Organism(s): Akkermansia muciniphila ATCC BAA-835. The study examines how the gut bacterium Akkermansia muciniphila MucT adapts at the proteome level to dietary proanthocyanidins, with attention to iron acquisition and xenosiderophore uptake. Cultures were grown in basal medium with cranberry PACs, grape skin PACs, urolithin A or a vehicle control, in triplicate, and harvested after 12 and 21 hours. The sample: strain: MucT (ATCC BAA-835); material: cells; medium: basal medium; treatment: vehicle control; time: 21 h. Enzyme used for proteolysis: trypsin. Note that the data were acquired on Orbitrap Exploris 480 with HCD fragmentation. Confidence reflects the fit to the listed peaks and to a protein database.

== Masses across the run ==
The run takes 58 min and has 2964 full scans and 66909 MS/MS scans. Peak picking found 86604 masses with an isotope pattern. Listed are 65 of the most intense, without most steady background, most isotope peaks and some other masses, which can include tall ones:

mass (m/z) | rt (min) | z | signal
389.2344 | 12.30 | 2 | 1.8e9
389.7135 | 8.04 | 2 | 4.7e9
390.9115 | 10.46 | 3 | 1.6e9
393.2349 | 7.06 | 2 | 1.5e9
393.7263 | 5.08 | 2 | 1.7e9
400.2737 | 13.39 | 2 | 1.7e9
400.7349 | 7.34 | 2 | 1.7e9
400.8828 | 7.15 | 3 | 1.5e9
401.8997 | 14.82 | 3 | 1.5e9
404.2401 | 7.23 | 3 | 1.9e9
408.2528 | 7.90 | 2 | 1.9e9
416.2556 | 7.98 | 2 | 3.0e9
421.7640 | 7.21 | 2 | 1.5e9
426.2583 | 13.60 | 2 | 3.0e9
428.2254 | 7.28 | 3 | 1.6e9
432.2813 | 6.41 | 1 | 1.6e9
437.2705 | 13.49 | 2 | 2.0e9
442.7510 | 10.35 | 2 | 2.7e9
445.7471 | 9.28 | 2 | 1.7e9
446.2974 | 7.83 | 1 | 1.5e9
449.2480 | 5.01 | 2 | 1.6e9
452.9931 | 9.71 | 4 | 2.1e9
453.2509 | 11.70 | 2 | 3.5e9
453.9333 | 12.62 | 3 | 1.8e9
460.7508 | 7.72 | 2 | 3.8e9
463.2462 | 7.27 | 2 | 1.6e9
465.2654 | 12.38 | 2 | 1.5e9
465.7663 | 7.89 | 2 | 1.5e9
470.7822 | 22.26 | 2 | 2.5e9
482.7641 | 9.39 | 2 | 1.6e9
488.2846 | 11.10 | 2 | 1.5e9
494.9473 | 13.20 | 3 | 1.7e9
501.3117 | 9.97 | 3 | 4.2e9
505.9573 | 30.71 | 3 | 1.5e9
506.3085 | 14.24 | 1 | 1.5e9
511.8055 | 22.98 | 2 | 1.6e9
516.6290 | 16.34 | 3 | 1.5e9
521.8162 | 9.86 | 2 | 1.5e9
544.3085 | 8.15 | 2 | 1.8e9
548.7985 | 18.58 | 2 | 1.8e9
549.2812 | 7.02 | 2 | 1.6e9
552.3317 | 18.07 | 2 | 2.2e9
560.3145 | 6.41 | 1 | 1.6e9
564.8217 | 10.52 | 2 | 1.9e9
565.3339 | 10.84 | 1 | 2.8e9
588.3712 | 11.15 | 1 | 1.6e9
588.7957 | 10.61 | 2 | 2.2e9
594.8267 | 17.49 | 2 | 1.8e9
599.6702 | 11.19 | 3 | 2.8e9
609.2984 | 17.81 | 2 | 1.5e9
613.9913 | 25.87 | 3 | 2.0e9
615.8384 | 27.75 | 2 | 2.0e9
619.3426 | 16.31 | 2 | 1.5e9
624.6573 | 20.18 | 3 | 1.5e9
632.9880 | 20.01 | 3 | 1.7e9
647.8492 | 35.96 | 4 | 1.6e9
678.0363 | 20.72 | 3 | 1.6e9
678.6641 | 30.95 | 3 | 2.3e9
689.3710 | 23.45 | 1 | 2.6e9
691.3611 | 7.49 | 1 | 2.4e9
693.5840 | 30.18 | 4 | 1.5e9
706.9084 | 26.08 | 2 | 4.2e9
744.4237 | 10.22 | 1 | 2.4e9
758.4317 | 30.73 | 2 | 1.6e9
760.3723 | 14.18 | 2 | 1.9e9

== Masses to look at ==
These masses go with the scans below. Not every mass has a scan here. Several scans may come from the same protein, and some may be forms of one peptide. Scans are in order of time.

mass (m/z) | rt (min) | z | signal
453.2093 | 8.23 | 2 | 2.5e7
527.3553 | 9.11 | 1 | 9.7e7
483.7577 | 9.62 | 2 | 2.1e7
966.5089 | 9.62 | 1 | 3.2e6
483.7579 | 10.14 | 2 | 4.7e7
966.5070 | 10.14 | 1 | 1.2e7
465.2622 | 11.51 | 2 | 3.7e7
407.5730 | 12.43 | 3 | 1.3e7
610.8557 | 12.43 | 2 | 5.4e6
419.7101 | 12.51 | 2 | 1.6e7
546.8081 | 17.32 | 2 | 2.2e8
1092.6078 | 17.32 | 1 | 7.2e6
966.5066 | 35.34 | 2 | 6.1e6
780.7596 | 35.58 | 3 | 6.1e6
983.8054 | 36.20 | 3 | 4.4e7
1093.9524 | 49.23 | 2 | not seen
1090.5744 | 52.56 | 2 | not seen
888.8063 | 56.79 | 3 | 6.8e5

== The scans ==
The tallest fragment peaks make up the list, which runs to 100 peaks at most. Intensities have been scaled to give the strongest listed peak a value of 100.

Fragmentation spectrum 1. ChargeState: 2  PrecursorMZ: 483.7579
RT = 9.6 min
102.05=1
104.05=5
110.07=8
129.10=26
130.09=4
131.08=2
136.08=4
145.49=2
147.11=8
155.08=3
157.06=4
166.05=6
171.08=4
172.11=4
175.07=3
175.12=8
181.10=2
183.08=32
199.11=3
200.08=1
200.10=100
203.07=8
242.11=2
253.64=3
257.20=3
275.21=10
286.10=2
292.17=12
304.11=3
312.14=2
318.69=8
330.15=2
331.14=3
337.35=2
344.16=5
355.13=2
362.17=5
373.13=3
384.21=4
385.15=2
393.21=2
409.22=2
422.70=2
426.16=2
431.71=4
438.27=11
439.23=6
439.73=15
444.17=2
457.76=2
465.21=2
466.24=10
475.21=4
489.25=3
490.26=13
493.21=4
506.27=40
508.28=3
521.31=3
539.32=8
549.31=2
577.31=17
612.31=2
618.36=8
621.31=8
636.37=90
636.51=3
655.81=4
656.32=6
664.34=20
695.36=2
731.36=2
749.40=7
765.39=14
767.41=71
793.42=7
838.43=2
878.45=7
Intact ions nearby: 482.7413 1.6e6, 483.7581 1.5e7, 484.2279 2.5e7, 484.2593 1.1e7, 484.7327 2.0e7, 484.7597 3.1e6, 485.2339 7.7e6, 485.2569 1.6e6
What each peak is:
m/z 147.11: y1
m/z 275.21: y2
m/z 438.27: y3
m/z 539.32: y4
m/z 636.37: y5
m/z 318.69: y5++
m/z 767.41: y6
m/z 384.21: y6++
m/z 200.10: b2
m/z 331.14: b3
m/z 129.10: y1-H2O
m/z 130.09: y1-NH3
m/z 257.20: y2-H2O
m/z 521.31: y4-H2O
m/z 618.36: y5-H2O
m/z 749.40: y6-H2O
m/z 878.45: y7-NH3
m/z 439.23: y7-H2O++
m/z 439.73: y7-NH3++
m/z 183.08: b2-NH3
m/z 172.11: a2
m/z 181.10: internal-PT-H2O
m/z 199.11: internal-PT
m/z 292.17: internal-YK
m/z 312.14: internal-MPT-H2O
m/z 330.15: internal-MPT
m/z 344.16: internal-PTY-H2O
m/z 362.17: internal-PTY
m/z 393.21: internal-TYK
m/z 490.26: internal-PTYK
m/z 493.21: internal-MPTY
m/z 104.05: Imm-M
m/z 136.08: Imm-Y
Possible peptides:
1) AQMPTYKK	very strong
Source protein: Sulfatase (Amuc_1755, B2UML7)
Probable co-eluting peptide: SDTSAPAYR (2+), giving y1 175.12, b2 203.07, b3 304.11, y3 409.22, y4 506.27, y5 577.31, y6 664.34, y7 765.39

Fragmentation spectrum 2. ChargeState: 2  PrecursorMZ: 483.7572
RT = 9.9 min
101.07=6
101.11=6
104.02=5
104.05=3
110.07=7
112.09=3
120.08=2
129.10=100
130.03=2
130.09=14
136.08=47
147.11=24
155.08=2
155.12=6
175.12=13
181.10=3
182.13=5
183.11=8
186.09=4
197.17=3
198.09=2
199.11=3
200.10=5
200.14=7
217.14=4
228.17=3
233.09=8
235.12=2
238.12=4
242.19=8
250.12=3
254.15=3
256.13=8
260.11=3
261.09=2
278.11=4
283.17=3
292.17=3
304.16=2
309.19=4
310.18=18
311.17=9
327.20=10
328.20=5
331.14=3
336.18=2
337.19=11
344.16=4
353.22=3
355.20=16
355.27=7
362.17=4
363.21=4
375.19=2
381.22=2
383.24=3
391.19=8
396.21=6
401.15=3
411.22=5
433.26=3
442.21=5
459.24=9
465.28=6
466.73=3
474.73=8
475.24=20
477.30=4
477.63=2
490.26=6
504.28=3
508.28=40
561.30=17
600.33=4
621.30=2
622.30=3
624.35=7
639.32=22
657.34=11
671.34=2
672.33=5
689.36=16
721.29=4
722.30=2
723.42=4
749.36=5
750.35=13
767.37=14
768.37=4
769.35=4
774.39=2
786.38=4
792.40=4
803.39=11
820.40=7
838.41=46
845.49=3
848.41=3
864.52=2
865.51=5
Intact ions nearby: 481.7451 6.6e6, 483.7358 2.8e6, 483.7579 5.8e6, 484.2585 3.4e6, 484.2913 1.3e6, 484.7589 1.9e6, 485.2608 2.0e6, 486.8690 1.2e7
What each peak is:
m/z 147.11: y1
m/z 310.18: y2
m/z 411.22: y3
m/z 508.28: y4
m/z 639.32: y5
m/z 767.37: y6
m/z 838.41: y7
m/z 200.14: b2
m/z 328.20: b3
m/z 459.24: b4
m/z 657.34: b6
m/z 820.40: b7
m/z 129.10: y1-H2O
m/z 130.09: y1-NH3
m/z 292.17: y2-H2O
m/z 490.26: y4-H2O
m/z 621.30: y5-H2O
m/z 749.36: y6-H2O
m/z 750.35: y6-NH3
m/z 375.19: y6-H2O++
m/z 182.13: b2-H2O
m/z 183.11: b2-NH3
m/z 311.17: b3-NH3
m/z 442.21: b4-NH3
m/z 101.11: a1
m/z 475.24: precursor-NH3++
m/z 181.10: internal-PT-H2O
m/z 199.11: internal-PT
m/z 200.10: internal-AQ
m/z 260.11: internal-QM
m/z 331.14: internal-AQM
m/z 344.16: internal-PTY-H2O
m/z 362.17: internal-PTY
m/z 101.07: Imm-Q
m/z 104.05: Imm-M
m/z 136.08: Imm-Y
Possible peptides:
1) KAQMPTYK	very strong
Source protein: Sulfatase (Amuc_1755, B2UML7)
Probable co-eluting peptide: YNQGLSER (2+), giving y1 175.12, b2 278.11, y2 304.16, y3 391.19, y4 504.28, y5 561.30, y6 689.36

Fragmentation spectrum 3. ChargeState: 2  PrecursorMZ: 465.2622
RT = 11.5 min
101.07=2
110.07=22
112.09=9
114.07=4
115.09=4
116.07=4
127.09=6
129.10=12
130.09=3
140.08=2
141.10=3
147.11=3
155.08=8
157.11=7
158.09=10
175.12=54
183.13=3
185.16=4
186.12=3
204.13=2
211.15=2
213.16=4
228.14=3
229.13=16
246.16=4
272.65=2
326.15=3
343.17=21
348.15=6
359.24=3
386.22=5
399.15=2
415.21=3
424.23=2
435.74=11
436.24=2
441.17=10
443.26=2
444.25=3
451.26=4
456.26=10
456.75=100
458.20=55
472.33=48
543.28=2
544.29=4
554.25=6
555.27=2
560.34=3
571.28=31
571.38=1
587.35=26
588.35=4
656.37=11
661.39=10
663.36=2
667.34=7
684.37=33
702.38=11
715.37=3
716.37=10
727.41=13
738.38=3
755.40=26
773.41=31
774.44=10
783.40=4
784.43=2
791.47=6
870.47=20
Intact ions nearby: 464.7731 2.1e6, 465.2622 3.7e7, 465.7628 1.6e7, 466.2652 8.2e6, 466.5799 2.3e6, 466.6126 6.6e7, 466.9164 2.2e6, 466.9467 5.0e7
What each peak is:
m/z 175.12: y1
m/z 246.16: y2
m/z 359.24: y3
m/z 472.33: y4
m/z 587.35: y5
m/z 702.38: y6
m/z 773.41: y7
m/z 228.14: b2
m/z 343.17: b3
m/z 458.20: b4
m/z 571.28: b5
m/z 684.37: b6
m/z 755.40: b7
m/z 157.11: y1-H2O
m/z 158.09: y1-NH3
m/z 229.13: y2-NH3
m/z 326.15: b3-NH3
m/z 441.17: b4-NH3
m/z 554.25: b5-NH3
m/z 667.34: b6-NH3
m/z 738.38: b7-NH3
m/z 727.41: a7
m/z 456.26: precursor-H2O++
m/z 456.75: precursor-NH3++
m/z 112.09: Imm-R-NH3
Possible peptides:
1) RADDLIAR	very strong
Source protein: ABC transporter related (Amuc_0358, B2UMZ1)

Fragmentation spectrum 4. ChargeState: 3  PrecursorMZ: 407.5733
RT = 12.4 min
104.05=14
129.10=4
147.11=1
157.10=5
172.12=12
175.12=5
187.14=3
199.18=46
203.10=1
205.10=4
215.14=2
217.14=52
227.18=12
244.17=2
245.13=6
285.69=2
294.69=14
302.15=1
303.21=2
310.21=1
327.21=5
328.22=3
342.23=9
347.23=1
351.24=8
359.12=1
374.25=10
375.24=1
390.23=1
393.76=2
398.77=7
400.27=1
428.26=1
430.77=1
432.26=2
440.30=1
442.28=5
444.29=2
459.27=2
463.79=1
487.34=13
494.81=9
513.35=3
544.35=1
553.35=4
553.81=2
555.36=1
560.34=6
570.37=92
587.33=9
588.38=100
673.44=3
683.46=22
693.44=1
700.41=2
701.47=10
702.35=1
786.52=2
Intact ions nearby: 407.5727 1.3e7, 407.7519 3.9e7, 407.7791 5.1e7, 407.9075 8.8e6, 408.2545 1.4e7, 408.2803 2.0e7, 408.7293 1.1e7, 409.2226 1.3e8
What each peak is:
m/z 147.11: y1
m/z 303.21: y2
m/z 432.26: y3
m/z 673.44: y5
m/z 786.52: y6
m/z 393.76: y6++
m/z 444.29: y7++
m/z 494.81: y8++
m/z 560.34: y9++
m/z 129.10: y1-H2O
m/z 328.22: y5-H2O++
m/z 205.10: a2
m/z 104.05: Imm-M
Possible peptides:
1) TMTTLLKERK	strong
Source protein: Sulfatase (Amuc_1755, B2UML7)

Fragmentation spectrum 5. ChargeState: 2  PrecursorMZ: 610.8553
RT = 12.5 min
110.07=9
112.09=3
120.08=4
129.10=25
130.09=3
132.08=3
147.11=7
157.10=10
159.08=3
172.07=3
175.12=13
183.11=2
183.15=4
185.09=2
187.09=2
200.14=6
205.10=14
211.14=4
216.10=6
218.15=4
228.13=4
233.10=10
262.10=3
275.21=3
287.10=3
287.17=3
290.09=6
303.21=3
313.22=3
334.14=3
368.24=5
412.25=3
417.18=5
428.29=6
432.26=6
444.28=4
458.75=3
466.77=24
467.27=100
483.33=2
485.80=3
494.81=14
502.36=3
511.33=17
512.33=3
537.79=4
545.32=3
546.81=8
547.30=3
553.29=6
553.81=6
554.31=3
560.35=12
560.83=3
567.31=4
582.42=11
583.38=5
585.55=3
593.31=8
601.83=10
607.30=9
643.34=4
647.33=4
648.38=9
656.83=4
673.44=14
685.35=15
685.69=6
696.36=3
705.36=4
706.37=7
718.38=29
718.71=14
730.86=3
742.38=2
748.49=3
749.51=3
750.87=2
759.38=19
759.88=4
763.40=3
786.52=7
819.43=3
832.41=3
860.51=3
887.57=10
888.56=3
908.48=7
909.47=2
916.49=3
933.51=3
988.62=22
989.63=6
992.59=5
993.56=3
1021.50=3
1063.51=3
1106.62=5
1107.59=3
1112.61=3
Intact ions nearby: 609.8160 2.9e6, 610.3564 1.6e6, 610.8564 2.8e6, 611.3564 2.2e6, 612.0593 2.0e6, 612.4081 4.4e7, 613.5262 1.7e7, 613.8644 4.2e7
Same neutral mass as scan 4, in a different charge state and at about the same time. Recurring here: that scan's y1, y2, y3, y5, y6 and y8++.
What each peak is:
m/z 147.11: y1
m/z 303.21: y2
m/z 432.26: y3
m/z 560.35: y4
m/z 673.44: y5
m/z 786.52: y6
m/z 887.57: y7
m/z 988.62: y8
m/z 494.81: y8++
m/z 233.10: b2
m/z 334.14: b3
m/z 129.10: y1-H2O
m/z 130.09: y1-NH3
m/z 485.80: y8-H2O++
m/z 417.18: b4-H2O
m/z 643.34: b6-H2O
m/z 205.10: a2
m/z 112.09: Imm-R-NH3
Possible peptides:
1) TMTTLLKERK	very strong
Source protein: Sulfatase (Amuc_1755, B2UML7)

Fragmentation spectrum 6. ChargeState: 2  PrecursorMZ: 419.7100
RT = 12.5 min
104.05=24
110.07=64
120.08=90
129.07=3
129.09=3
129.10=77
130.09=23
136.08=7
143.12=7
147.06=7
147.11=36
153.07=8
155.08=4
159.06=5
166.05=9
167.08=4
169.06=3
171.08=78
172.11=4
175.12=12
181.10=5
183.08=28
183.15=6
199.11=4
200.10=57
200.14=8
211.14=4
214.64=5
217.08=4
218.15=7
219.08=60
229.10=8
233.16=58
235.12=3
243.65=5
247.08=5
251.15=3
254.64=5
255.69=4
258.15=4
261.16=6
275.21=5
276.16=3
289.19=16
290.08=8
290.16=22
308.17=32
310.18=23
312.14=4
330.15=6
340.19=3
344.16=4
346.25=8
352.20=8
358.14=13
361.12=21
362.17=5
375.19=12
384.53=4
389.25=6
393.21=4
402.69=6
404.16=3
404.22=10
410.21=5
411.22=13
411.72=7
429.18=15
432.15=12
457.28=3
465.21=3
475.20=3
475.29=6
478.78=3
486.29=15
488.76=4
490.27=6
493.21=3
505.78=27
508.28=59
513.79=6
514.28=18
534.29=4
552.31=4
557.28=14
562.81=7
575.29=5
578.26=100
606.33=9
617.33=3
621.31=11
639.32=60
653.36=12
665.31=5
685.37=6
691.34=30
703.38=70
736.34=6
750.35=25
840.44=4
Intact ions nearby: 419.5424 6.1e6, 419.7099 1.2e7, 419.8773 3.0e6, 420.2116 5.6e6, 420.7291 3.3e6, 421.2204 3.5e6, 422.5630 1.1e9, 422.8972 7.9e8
Relative to scan 2, this peptide measures about 128.09 Da lighter. The peaks in common include scan 2's y1, y2, y3, y4 and y5. Moved by the same mass: that scan's b3 to 200.10 (b2 here).
What each peak is:
m/z 147.11: y1
m/z 310.18: y2
m/z 411.22: y3
m/z 508.28: y4
m/z 254.64: y4++
m/z 639.32: y5
m/z 200.10: b2
m/z 129.10: y1-H2O
m/z 130.09: y1-NH3
m/z 393.21: y3-H2O
m/z 490.27: y4-H2O
m/z 621.31: y5-H2O
m/z 750.35: y6-NH3
m/z 375.19: y6-H2O++
m/z 183.08: b2-NH3
m/z 172.11: a2
m/z 312.14: internal-MPT-H2O
m/z 330.15: internal-MPT
m/z 344.16: internal-PTY-H2O
m/z 362.17: internal-PTY
m/z 493.21: internal-MPTY
m/z 104.05: Imm-M
m/z 136.08: Imm-Y
Possible peptides:
1) AQMPTYK	very strong
Source protein: Sulfatase (Amuc_1755, B2UML7)
Probable co-eluting peptide: DMGLHPMEAKK (3+), giving b2 247.08, y2 275.21, y3 346.25, y4 475.29, y5 606.33, y6 703.38, y7 840.44

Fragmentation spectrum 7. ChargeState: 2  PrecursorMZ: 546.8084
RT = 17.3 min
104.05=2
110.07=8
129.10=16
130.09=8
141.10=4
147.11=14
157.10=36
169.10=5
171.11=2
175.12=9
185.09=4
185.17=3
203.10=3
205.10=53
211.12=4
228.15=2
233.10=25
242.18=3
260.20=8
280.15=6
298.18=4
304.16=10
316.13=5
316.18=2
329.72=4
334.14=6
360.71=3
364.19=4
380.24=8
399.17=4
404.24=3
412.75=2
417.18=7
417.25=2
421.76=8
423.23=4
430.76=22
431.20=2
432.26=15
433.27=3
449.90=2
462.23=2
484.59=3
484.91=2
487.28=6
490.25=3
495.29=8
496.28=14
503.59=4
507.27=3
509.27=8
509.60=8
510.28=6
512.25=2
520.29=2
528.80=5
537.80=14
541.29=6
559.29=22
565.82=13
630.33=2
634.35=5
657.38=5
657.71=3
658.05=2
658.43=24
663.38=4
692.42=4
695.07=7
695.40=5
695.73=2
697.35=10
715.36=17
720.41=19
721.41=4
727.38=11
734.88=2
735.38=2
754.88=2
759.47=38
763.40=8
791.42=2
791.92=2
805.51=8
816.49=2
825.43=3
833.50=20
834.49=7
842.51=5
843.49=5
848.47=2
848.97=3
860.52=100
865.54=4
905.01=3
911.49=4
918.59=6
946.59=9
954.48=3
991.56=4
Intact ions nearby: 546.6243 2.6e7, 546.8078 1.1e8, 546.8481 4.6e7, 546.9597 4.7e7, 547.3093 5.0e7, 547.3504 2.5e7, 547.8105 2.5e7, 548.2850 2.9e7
Compared with scan 5, the neutral mass is about 128.09 Da lighter. Shared peaks include that scan's b2 and b3. Moved by the same mass: scan 5's y2 to 175.12 (y1 here), y3 to 304.16 (y2 here), y4 to 432.26 (y3 here), y6 to 658.43 (y5 here), y7 to 759.47 (y6 here).
What each peak is:
m/z 175.12: y1
m/z 304.16: y2
m/z 432.26: y3
m/z 658.43: y5
m/z 329.72: y5++
m/z 759.47: y6
m/z 380.24: y6++
m/z 860.52: y7
m/z 430.76: y7++
m/z 991.56: y8
m/z 496.28: y8++
m/z 233.10: b2
m/z 334.14: b3
m/z 842.51: y7-H2O
m/z 843.49: y7-NH3
m/z 421.76: y7-H2O++
m/z 487.28: y8-H2O++
m/z 316.13: b3-H2O
m/z 417.18: b4-H2O
m/z 205.10: a2
m/z 537.80: precursor-H2O++
m/z 185.09: internal-TT-H2O
m/z 203.10: internal-TT
m/z 242.18: internal-LK
m/z 104.05: Imm-M
Possible peptides:
1) TMTTLLKER	very strong
Source protein: Sulfatase (Amuc_1755, B2UML7)
Probable co-eluting peptide: ARPGGAPILLK (2+), giving y1 147.11, b2 228.15, y2 260.20, b6 510.28, b8 720.41, b9 833.50, b10 946.59

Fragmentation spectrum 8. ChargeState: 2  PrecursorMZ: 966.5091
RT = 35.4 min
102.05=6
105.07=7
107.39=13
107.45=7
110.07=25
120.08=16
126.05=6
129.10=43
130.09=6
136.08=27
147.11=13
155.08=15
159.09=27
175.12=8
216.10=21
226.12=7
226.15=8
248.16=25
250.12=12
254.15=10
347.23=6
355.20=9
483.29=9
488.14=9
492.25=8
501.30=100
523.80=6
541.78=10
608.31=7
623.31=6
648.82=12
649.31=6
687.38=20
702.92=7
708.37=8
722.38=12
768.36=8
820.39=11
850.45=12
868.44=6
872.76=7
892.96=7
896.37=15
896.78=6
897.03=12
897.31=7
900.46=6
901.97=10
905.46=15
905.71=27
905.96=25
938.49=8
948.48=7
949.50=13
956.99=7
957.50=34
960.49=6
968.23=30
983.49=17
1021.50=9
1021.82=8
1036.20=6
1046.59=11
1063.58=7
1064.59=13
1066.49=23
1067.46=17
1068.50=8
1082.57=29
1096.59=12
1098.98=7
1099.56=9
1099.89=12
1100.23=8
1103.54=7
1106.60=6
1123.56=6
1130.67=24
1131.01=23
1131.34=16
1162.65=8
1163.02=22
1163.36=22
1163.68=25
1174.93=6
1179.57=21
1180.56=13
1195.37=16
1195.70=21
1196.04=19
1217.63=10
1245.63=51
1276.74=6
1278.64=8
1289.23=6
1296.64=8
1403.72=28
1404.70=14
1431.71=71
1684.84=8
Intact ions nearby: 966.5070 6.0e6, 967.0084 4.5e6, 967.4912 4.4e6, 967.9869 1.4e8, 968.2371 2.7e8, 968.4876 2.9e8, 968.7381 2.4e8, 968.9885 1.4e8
What each peak is:
m/z 147.11: y1
m/z 248.16: y2
m/z 347.23: y3
m/z 501.30: y5
m/z 687.38: y6
m/z 850.45: y7
m/z 949.50: y8
m/z 901.97: y16++
m/z 983.49: b9
m/z 492.25: b9++
m/z 1082.57: b10
m/z 541.78: b10++
m/z 1245.63: b11
m/z 623.31: b11++
m/z 1431.71: b12
m/z 1684.84: b15
m/z 129.10: y1-H2O
m/z 130.09: y1-NH3
m/z 483.29: y5-H2O
m/z 892.96: y16-H2O++
m/z 102.05: a1
m/z 216.10: a3
m/z 1217.63: a11
m/z 957.50: precursor-H2O++
m/z 254.15: internal-PGV
m/z 355.20: internal-PGVT
m/z 136.08: Imm-Y
m/z 159.09: Imm-W
Possible peptides:
1) EGGIREPMIVYWPGVTK	very strong
Source protein: Sulfatase (Amuc_1755, B2UML7)

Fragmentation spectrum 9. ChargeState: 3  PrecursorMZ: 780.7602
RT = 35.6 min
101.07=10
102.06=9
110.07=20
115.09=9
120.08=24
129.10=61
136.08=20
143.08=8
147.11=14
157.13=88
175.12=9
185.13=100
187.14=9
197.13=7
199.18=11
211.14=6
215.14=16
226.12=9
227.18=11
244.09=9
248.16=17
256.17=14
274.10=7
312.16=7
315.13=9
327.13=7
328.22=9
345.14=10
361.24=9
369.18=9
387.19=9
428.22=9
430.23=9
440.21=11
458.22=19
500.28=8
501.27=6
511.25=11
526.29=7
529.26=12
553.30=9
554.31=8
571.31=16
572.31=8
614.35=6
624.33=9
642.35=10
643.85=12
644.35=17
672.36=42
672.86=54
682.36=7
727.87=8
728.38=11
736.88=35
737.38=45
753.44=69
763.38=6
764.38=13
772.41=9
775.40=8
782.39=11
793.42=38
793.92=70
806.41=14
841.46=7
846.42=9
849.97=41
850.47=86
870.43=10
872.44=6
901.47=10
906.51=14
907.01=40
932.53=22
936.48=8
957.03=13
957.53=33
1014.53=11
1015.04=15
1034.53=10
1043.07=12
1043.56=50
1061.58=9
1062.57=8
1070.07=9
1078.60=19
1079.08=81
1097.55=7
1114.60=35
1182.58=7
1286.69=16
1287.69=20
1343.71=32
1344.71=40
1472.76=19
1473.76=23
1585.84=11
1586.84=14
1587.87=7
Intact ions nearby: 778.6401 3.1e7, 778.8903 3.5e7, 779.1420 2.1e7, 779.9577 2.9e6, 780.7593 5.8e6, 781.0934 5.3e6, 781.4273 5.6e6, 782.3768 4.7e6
What each peak is:
m/z 147.11: y1
m/z 248.16: y2
m/z 361.24: y3
m/z 932.53: y8
m/z 1061.58: y9
m/z 1286.69: y11
m/z 643.85: y11++
m/z 1343.71: y12
m/z 672.36: y12++
m/z 1472.76: y13
m/z 736.88: y13++
m/z 1585.84: y14
m/z 793.42: y14++
m/z 849.97: y15++
m/z 906.51: y16++
m/z 957.03: y17++
m/z 1014.53: y18++
m/z 185.13: b2
m/z 256.17: b3
m/z 428.22: b5
m/z 529.26: b6
m/z 642.35: b7
m/z 129.10: y1-H2O
m/z 1043.56: y9-H2O
m/z 727.87: y13-H2O++
m/z 728.38: y13-NH3++
m/z 841.46: y15-NH3++
m/z 1034.53: y19-NH3++
m/z 1070.07: y20-NH3++
m/z 511.25: b6-H2O
m/z 624.33: b7-H2O
m/z 157.13: a2
m/z 501.27: a6
m/z 614.35: a7
m/z 244.09: internal-AGD
m/z 274.10: internal-GDT
m/z 315.13: internal-QEG
m/z 328.22: internal-TLL
m/z 345.14: internal-AGDT
m/z 387.19: internal-GDTL
m/z 101.07: Imm-Q
m/z 102.06: Imm-E
m/z 644.35: y11++ M+1
m/z 672.86: y12++ M+1
m/z 737.38: y13++ M+1
m/z 793.92: y14++ M+1
m/z 1287.69: y11 M+1
m/z 1344.71: y12 M+1
m/z 1473.76: y13 M+1
m/z 1586.84: y14 M+1
Possible peptides:
1) LAAGDTLLLEGPQEGMNRILTK	very strong
Source protein: TrkA-C domain protein (Amuc_1490, B2UL39)

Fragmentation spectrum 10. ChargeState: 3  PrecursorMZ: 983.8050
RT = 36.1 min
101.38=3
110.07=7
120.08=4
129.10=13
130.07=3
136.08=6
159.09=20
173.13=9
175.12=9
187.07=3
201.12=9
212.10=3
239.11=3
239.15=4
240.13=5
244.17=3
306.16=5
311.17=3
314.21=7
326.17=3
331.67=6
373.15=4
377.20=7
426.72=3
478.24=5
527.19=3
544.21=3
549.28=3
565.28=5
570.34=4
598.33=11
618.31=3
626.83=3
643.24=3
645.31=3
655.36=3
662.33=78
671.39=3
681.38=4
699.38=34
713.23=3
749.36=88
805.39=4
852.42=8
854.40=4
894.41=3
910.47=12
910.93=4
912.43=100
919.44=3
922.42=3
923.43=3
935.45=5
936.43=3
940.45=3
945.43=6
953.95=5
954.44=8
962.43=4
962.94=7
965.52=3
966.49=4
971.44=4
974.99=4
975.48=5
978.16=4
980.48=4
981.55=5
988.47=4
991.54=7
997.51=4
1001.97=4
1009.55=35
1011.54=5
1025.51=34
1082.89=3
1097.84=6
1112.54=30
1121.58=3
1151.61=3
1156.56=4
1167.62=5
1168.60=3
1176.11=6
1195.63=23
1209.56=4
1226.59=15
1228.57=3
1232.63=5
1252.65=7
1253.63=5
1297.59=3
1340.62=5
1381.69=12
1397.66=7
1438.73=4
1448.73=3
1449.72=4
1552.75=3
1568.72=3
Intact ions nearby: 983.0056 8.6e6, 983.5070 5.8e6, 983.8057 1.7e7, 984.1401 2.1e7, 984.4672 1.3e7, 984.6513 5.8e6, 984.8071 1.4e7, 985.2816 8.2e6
What each peak is:
m/z 175.12: y1
m/z 306.16: y2
m/z 377.20: y3
m/z 478.24: y4
m/z 565.28: y5
m/z 662.33: y6
m/z 331.67: y6++
m/z 749.36: y7
m/z 912.43: y8
m/z 1025.51: y9
m/z 1112.54: y10
m/z 1226.59: y11
m/z 1340.62: y12
m/z 1397.66: y13
m/z 1568.72: y15
m/z 201.12: b2
m/z 314.21: b3
m/z 598.33: b5
m/z 699.38: b6
m/z 910.47: b8
m/z 1009.55: b9
m/z 1195.63: b10
m/z 1252.65: b11
m/z 626.83: b11++
m/z 1381.69: b12
m/z 1438.73: b13
m/z 1552.75: b14
m/z 805.39: b15++
m/z 919.44: b17++
m/z 962.94: b18++
m/z 894.41: y8-H2O
m/z 1209.56: y11-NH3
m/z 681.38: b6-H2O
m/z 991.54: b9-H2O
m/z 618.31: b11-NH3++
m/z 953.95: b18-H2O++
m/z 954.44: b18-NH3++
m/z 173.13: a2
m/z 570.34: a5
m/z 671.39: a6
m/z 981.55: a9
m/z 187.07: internal-GE
m/z 212.10: internal-PN
m/z 239.11: internal-HT
m/z 311.17: internal-PNV
m/z 373.15: internal-GNNS
m/z 110.07: Imm-H
m/z 120.08: Imm-F
m/z 136.08: Imm-Y
m/z 159.09: Imm-W
Possible peptides:
1) SLLFHTPNVWGEGNGNNSLYSPSTAMR	very strong
Source protein: Sulfatase (Amuc_1755, B2UML7)

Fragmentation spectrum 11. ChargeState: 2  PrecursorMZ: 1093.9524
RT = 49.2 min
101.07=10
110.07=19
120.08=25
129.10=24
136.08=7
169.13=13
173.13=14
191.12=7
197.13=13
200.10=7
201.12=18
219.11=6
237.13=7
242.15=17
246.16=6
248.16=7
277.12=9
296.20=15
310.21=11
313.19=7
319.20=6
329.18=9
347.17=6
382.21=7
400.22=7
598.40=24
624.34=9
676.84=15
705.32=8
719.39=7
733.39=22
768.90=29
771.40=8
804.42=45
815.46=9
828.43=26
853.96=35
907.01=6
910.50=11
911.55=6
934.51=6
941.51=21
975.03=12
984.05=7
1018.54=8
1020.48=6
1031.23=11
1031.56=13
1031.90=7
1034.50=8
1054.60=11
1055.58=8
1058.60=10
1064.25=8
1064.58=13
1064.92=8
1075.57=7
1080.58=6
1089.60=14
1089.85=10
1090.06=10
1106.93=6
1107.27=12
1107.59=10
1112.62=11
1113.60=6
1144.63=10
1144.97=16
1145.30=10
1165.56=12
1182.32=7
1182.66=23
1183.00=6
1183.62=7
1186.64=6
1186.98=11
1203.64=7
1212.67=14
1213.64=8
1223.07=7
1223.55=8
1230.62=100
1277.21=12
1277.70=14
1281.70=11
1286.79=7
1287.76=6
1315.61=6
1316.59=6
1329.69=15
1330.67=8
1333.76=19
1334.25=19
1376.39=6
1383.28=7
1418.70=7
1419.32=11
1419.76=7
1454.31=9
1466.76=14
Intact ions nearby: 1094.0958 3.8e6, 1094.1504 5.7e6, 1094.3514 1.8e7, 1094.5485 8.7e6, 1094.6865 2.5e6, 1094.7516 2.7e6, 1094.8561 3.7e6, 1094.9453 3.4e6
What each peak is: none
Possible peptides: no confident match

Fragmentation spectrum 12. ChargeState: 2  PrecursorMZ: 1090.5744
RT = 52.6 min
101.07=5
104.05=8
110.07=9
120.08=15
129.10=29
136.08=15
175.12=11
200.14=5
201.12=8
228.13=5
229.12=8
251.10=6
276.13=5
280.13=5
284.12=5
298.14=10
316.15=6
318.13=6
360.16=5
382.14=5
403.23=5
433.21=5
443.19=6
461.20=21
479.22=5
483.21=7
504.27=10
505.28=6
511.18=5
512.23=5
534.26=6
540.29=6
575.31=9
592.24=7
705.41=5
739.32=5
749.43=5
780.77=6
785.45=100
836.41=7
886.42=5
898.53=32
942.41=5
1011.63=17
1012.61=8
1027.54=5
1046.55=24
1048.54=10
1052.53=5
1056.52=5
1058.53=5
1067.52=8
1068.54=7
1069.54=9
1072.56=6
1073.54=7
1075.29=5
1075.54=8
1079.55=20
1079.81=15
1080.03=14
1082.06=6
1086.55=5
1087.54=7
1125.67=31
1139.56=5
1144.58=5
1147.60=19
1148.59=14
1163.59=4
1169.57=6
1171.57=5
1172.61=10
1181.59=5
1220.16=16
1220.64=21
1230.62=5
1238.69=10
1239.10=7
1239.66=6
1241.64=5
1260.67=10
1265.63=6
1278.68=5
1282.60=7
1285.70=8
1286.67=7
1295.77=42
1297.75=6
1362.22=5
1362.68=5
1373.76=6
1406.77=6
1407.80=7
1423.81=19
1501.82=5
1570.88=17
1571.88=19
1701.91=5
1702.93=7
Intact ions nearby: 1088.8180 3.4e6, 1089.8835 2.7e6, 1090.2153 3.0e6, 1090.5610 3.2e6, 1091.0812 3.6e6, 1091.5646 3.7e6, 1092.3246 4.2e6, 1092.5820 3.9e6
What each peak is:
m/z 175.12: y1
m/z 403.23: y3
m/z 504.27: y4
m/z 575.31: y5
m/z 785.45: y7
m/z 898.53: y8
m/z 1011.63: y9
m/z 1125.67: y10
m/z 1295.77: y12
m/z 1423.81: y13
m/z 1570.88: y14
m/z 1701.91: y15
m/z 229.12: b2
m/z 316.15: b3
m/z 479.22: b4
m/z 942.41: b8
m/z 1282.60: b11
m/z 1406.77: y13-NH3
m/z 298.14: b3-H2O
m/z 461.20: b4-H2O
m/z 592.24: b5-H2O
m/z 739.32: b6-H2O
m/z 201.12: a2
m/z 1082.06: precursor-NH3++
m/z 200.14: internal-LN-CO
m/z 228.13: internal-LN
m/z 251.10: internal-SY
m/z 276.13: internal-FQ
m/z 382.14: internal-SYM
m/z 101.07: Imm-Q
m/z 104.05: Imm-M
m/z 120.08: Imm-F
m/z 136.08: Imm-Y
m/z 1571.88: y14 M+1
Possible peptides:
1) EVSYMFQGLNLLPLATVER	very strong
Source protein: ABC transporter related (Amuc_0358, B2UMZ1)

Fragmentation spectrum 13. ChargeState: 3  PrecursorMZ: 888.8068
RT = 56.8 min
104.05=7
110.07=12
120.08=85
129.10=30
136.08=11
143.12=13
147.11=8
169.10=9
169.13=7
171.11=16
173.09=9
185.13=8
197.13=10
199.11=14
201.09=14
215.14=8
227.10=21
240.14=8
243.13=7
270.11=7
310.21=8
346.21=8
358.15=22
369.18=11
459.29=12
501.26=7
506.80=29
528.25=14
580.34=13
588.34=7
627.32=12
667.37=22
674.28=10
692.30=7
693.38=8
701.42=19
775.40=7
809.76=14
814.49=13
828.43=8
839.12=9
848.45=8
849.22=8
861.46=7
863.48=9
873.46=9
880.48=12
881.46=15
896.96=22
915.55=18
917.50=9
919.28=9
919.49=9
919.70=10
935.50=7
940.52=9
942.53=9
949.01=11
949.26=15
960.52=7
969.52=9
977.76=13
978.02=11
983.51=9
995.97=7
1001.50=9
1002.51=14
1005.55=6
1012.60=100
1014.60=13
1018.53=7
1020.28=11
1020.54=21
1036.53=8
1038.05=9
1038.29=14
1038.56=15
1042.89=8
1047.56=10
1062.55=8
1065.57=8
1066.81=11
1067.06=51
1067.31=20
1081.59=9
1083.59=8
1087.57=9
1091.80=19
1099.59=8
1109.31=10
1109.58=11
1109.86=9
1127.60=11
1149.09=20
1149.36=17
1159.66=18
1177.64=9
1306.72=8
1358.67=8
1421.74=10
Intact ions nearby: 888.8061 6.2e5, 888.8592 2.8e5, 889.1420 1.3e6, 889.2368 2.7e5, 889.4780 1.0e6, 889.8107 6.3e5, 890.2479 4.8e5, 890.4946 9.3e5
What each peak is:
m/z 147.11: y1
m/z 346.21: y4
m/z 459.29: y5
m/z 588.34: y6
m/z 701.42: y7
m/z 915.55: y9
m/z 1012.60: y10
m/z 506.80: y10++
m/z 1159.66: y11
m/z 580.34: y11++
m/z 1306.72: y12
m/z 201.09: b2
m/z 692.30: b7
m/z 1001.50: b10
m/z 1358.67: b13
m/z 129.10: y1-H2O
m/z 880.48: y16-NH3++
m/z 270.11: b3-H2O
m/z 369.18: b4-H2O
m/z 674.28: b7-H2O
m/z 173.09: a2
m/z 310.21: internal-PVI
m/z 667.37: internal-PVIIED
m/z 120.08: Imm-F
Possible peptides:
1) AESVCTTPVIIEDFFPTILEIAGAK	strong
Source protein: Sulfatase (Amuc_1755, B2UML7)

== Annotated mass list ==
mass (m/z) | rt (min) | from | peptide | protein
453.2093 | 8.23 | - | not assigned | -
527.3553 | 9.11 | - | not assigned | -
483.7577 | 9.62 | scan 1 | AQMPTYKK | Sulfatase (B2UML7)
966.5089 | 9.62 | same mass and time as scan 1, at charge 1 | AQMPTYKK | Sulfatase (B2UML7)
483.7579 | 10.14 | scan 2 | KAQMPTYK | Sulfatase (B2UML7)
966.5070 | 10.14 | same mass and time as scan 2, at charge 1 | KAQMPTYK | Sulfatase (B2UML7)
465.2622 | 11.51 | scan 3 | RADDLIAR | ABC transporter related (B2UMZ1)
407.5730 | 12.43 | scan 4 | TMTTLLKERK | Sulfatase (B2UML7)
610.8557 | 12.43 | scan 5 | TMTTLLKERK | Sulfatase (B2UML7)
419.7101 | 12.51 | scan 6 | AQMPTYK | Sulfatase (B2UML7)
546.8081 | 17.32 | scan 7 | TMTTLLKER | Sulfatase (B2UML7)
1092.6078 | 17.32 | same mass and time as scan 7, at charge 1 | TMTTLLKER | Sulfatase (B2UML7)
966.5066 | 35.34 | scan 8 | EGGIREPMIVYWPGVTK | Sulfatase (B2UML7)
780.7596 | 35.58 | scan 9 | LAAGDTLLLEGPQEGMNRILTK | TrkA-C domain protein (B2UL39)
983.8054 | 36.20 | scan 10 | SLLFHTPNVWGEGNGNNSLYSPSTAMR | Sulfatase (B2UML7)
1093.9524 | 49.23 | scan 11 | not assigned | -
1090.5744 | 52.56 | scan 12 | EVSYMFQGLNLLPLATVER | ABC transporter related (B2UMZ1)
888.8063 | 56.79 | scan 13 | AESVCTTPVIIEDFFPTILEIAGAK | Sulfatase (B2UML7)

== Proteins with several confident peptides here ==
- Scans 1, 2, 4, 5, 6, 7, 8, 10 and 13: 8 peptides of Sulfatase (Amuc_1755, B2UML7). These scans cover residues 385-426, 453-479 and 523-540 of its 562 residues.
- Scans 3 and 12: 2 peptides of ABC transporter related (Amuc_0358, B2UMZ1). These scans cover residues 76-94 and 113-120 of its 210 residues.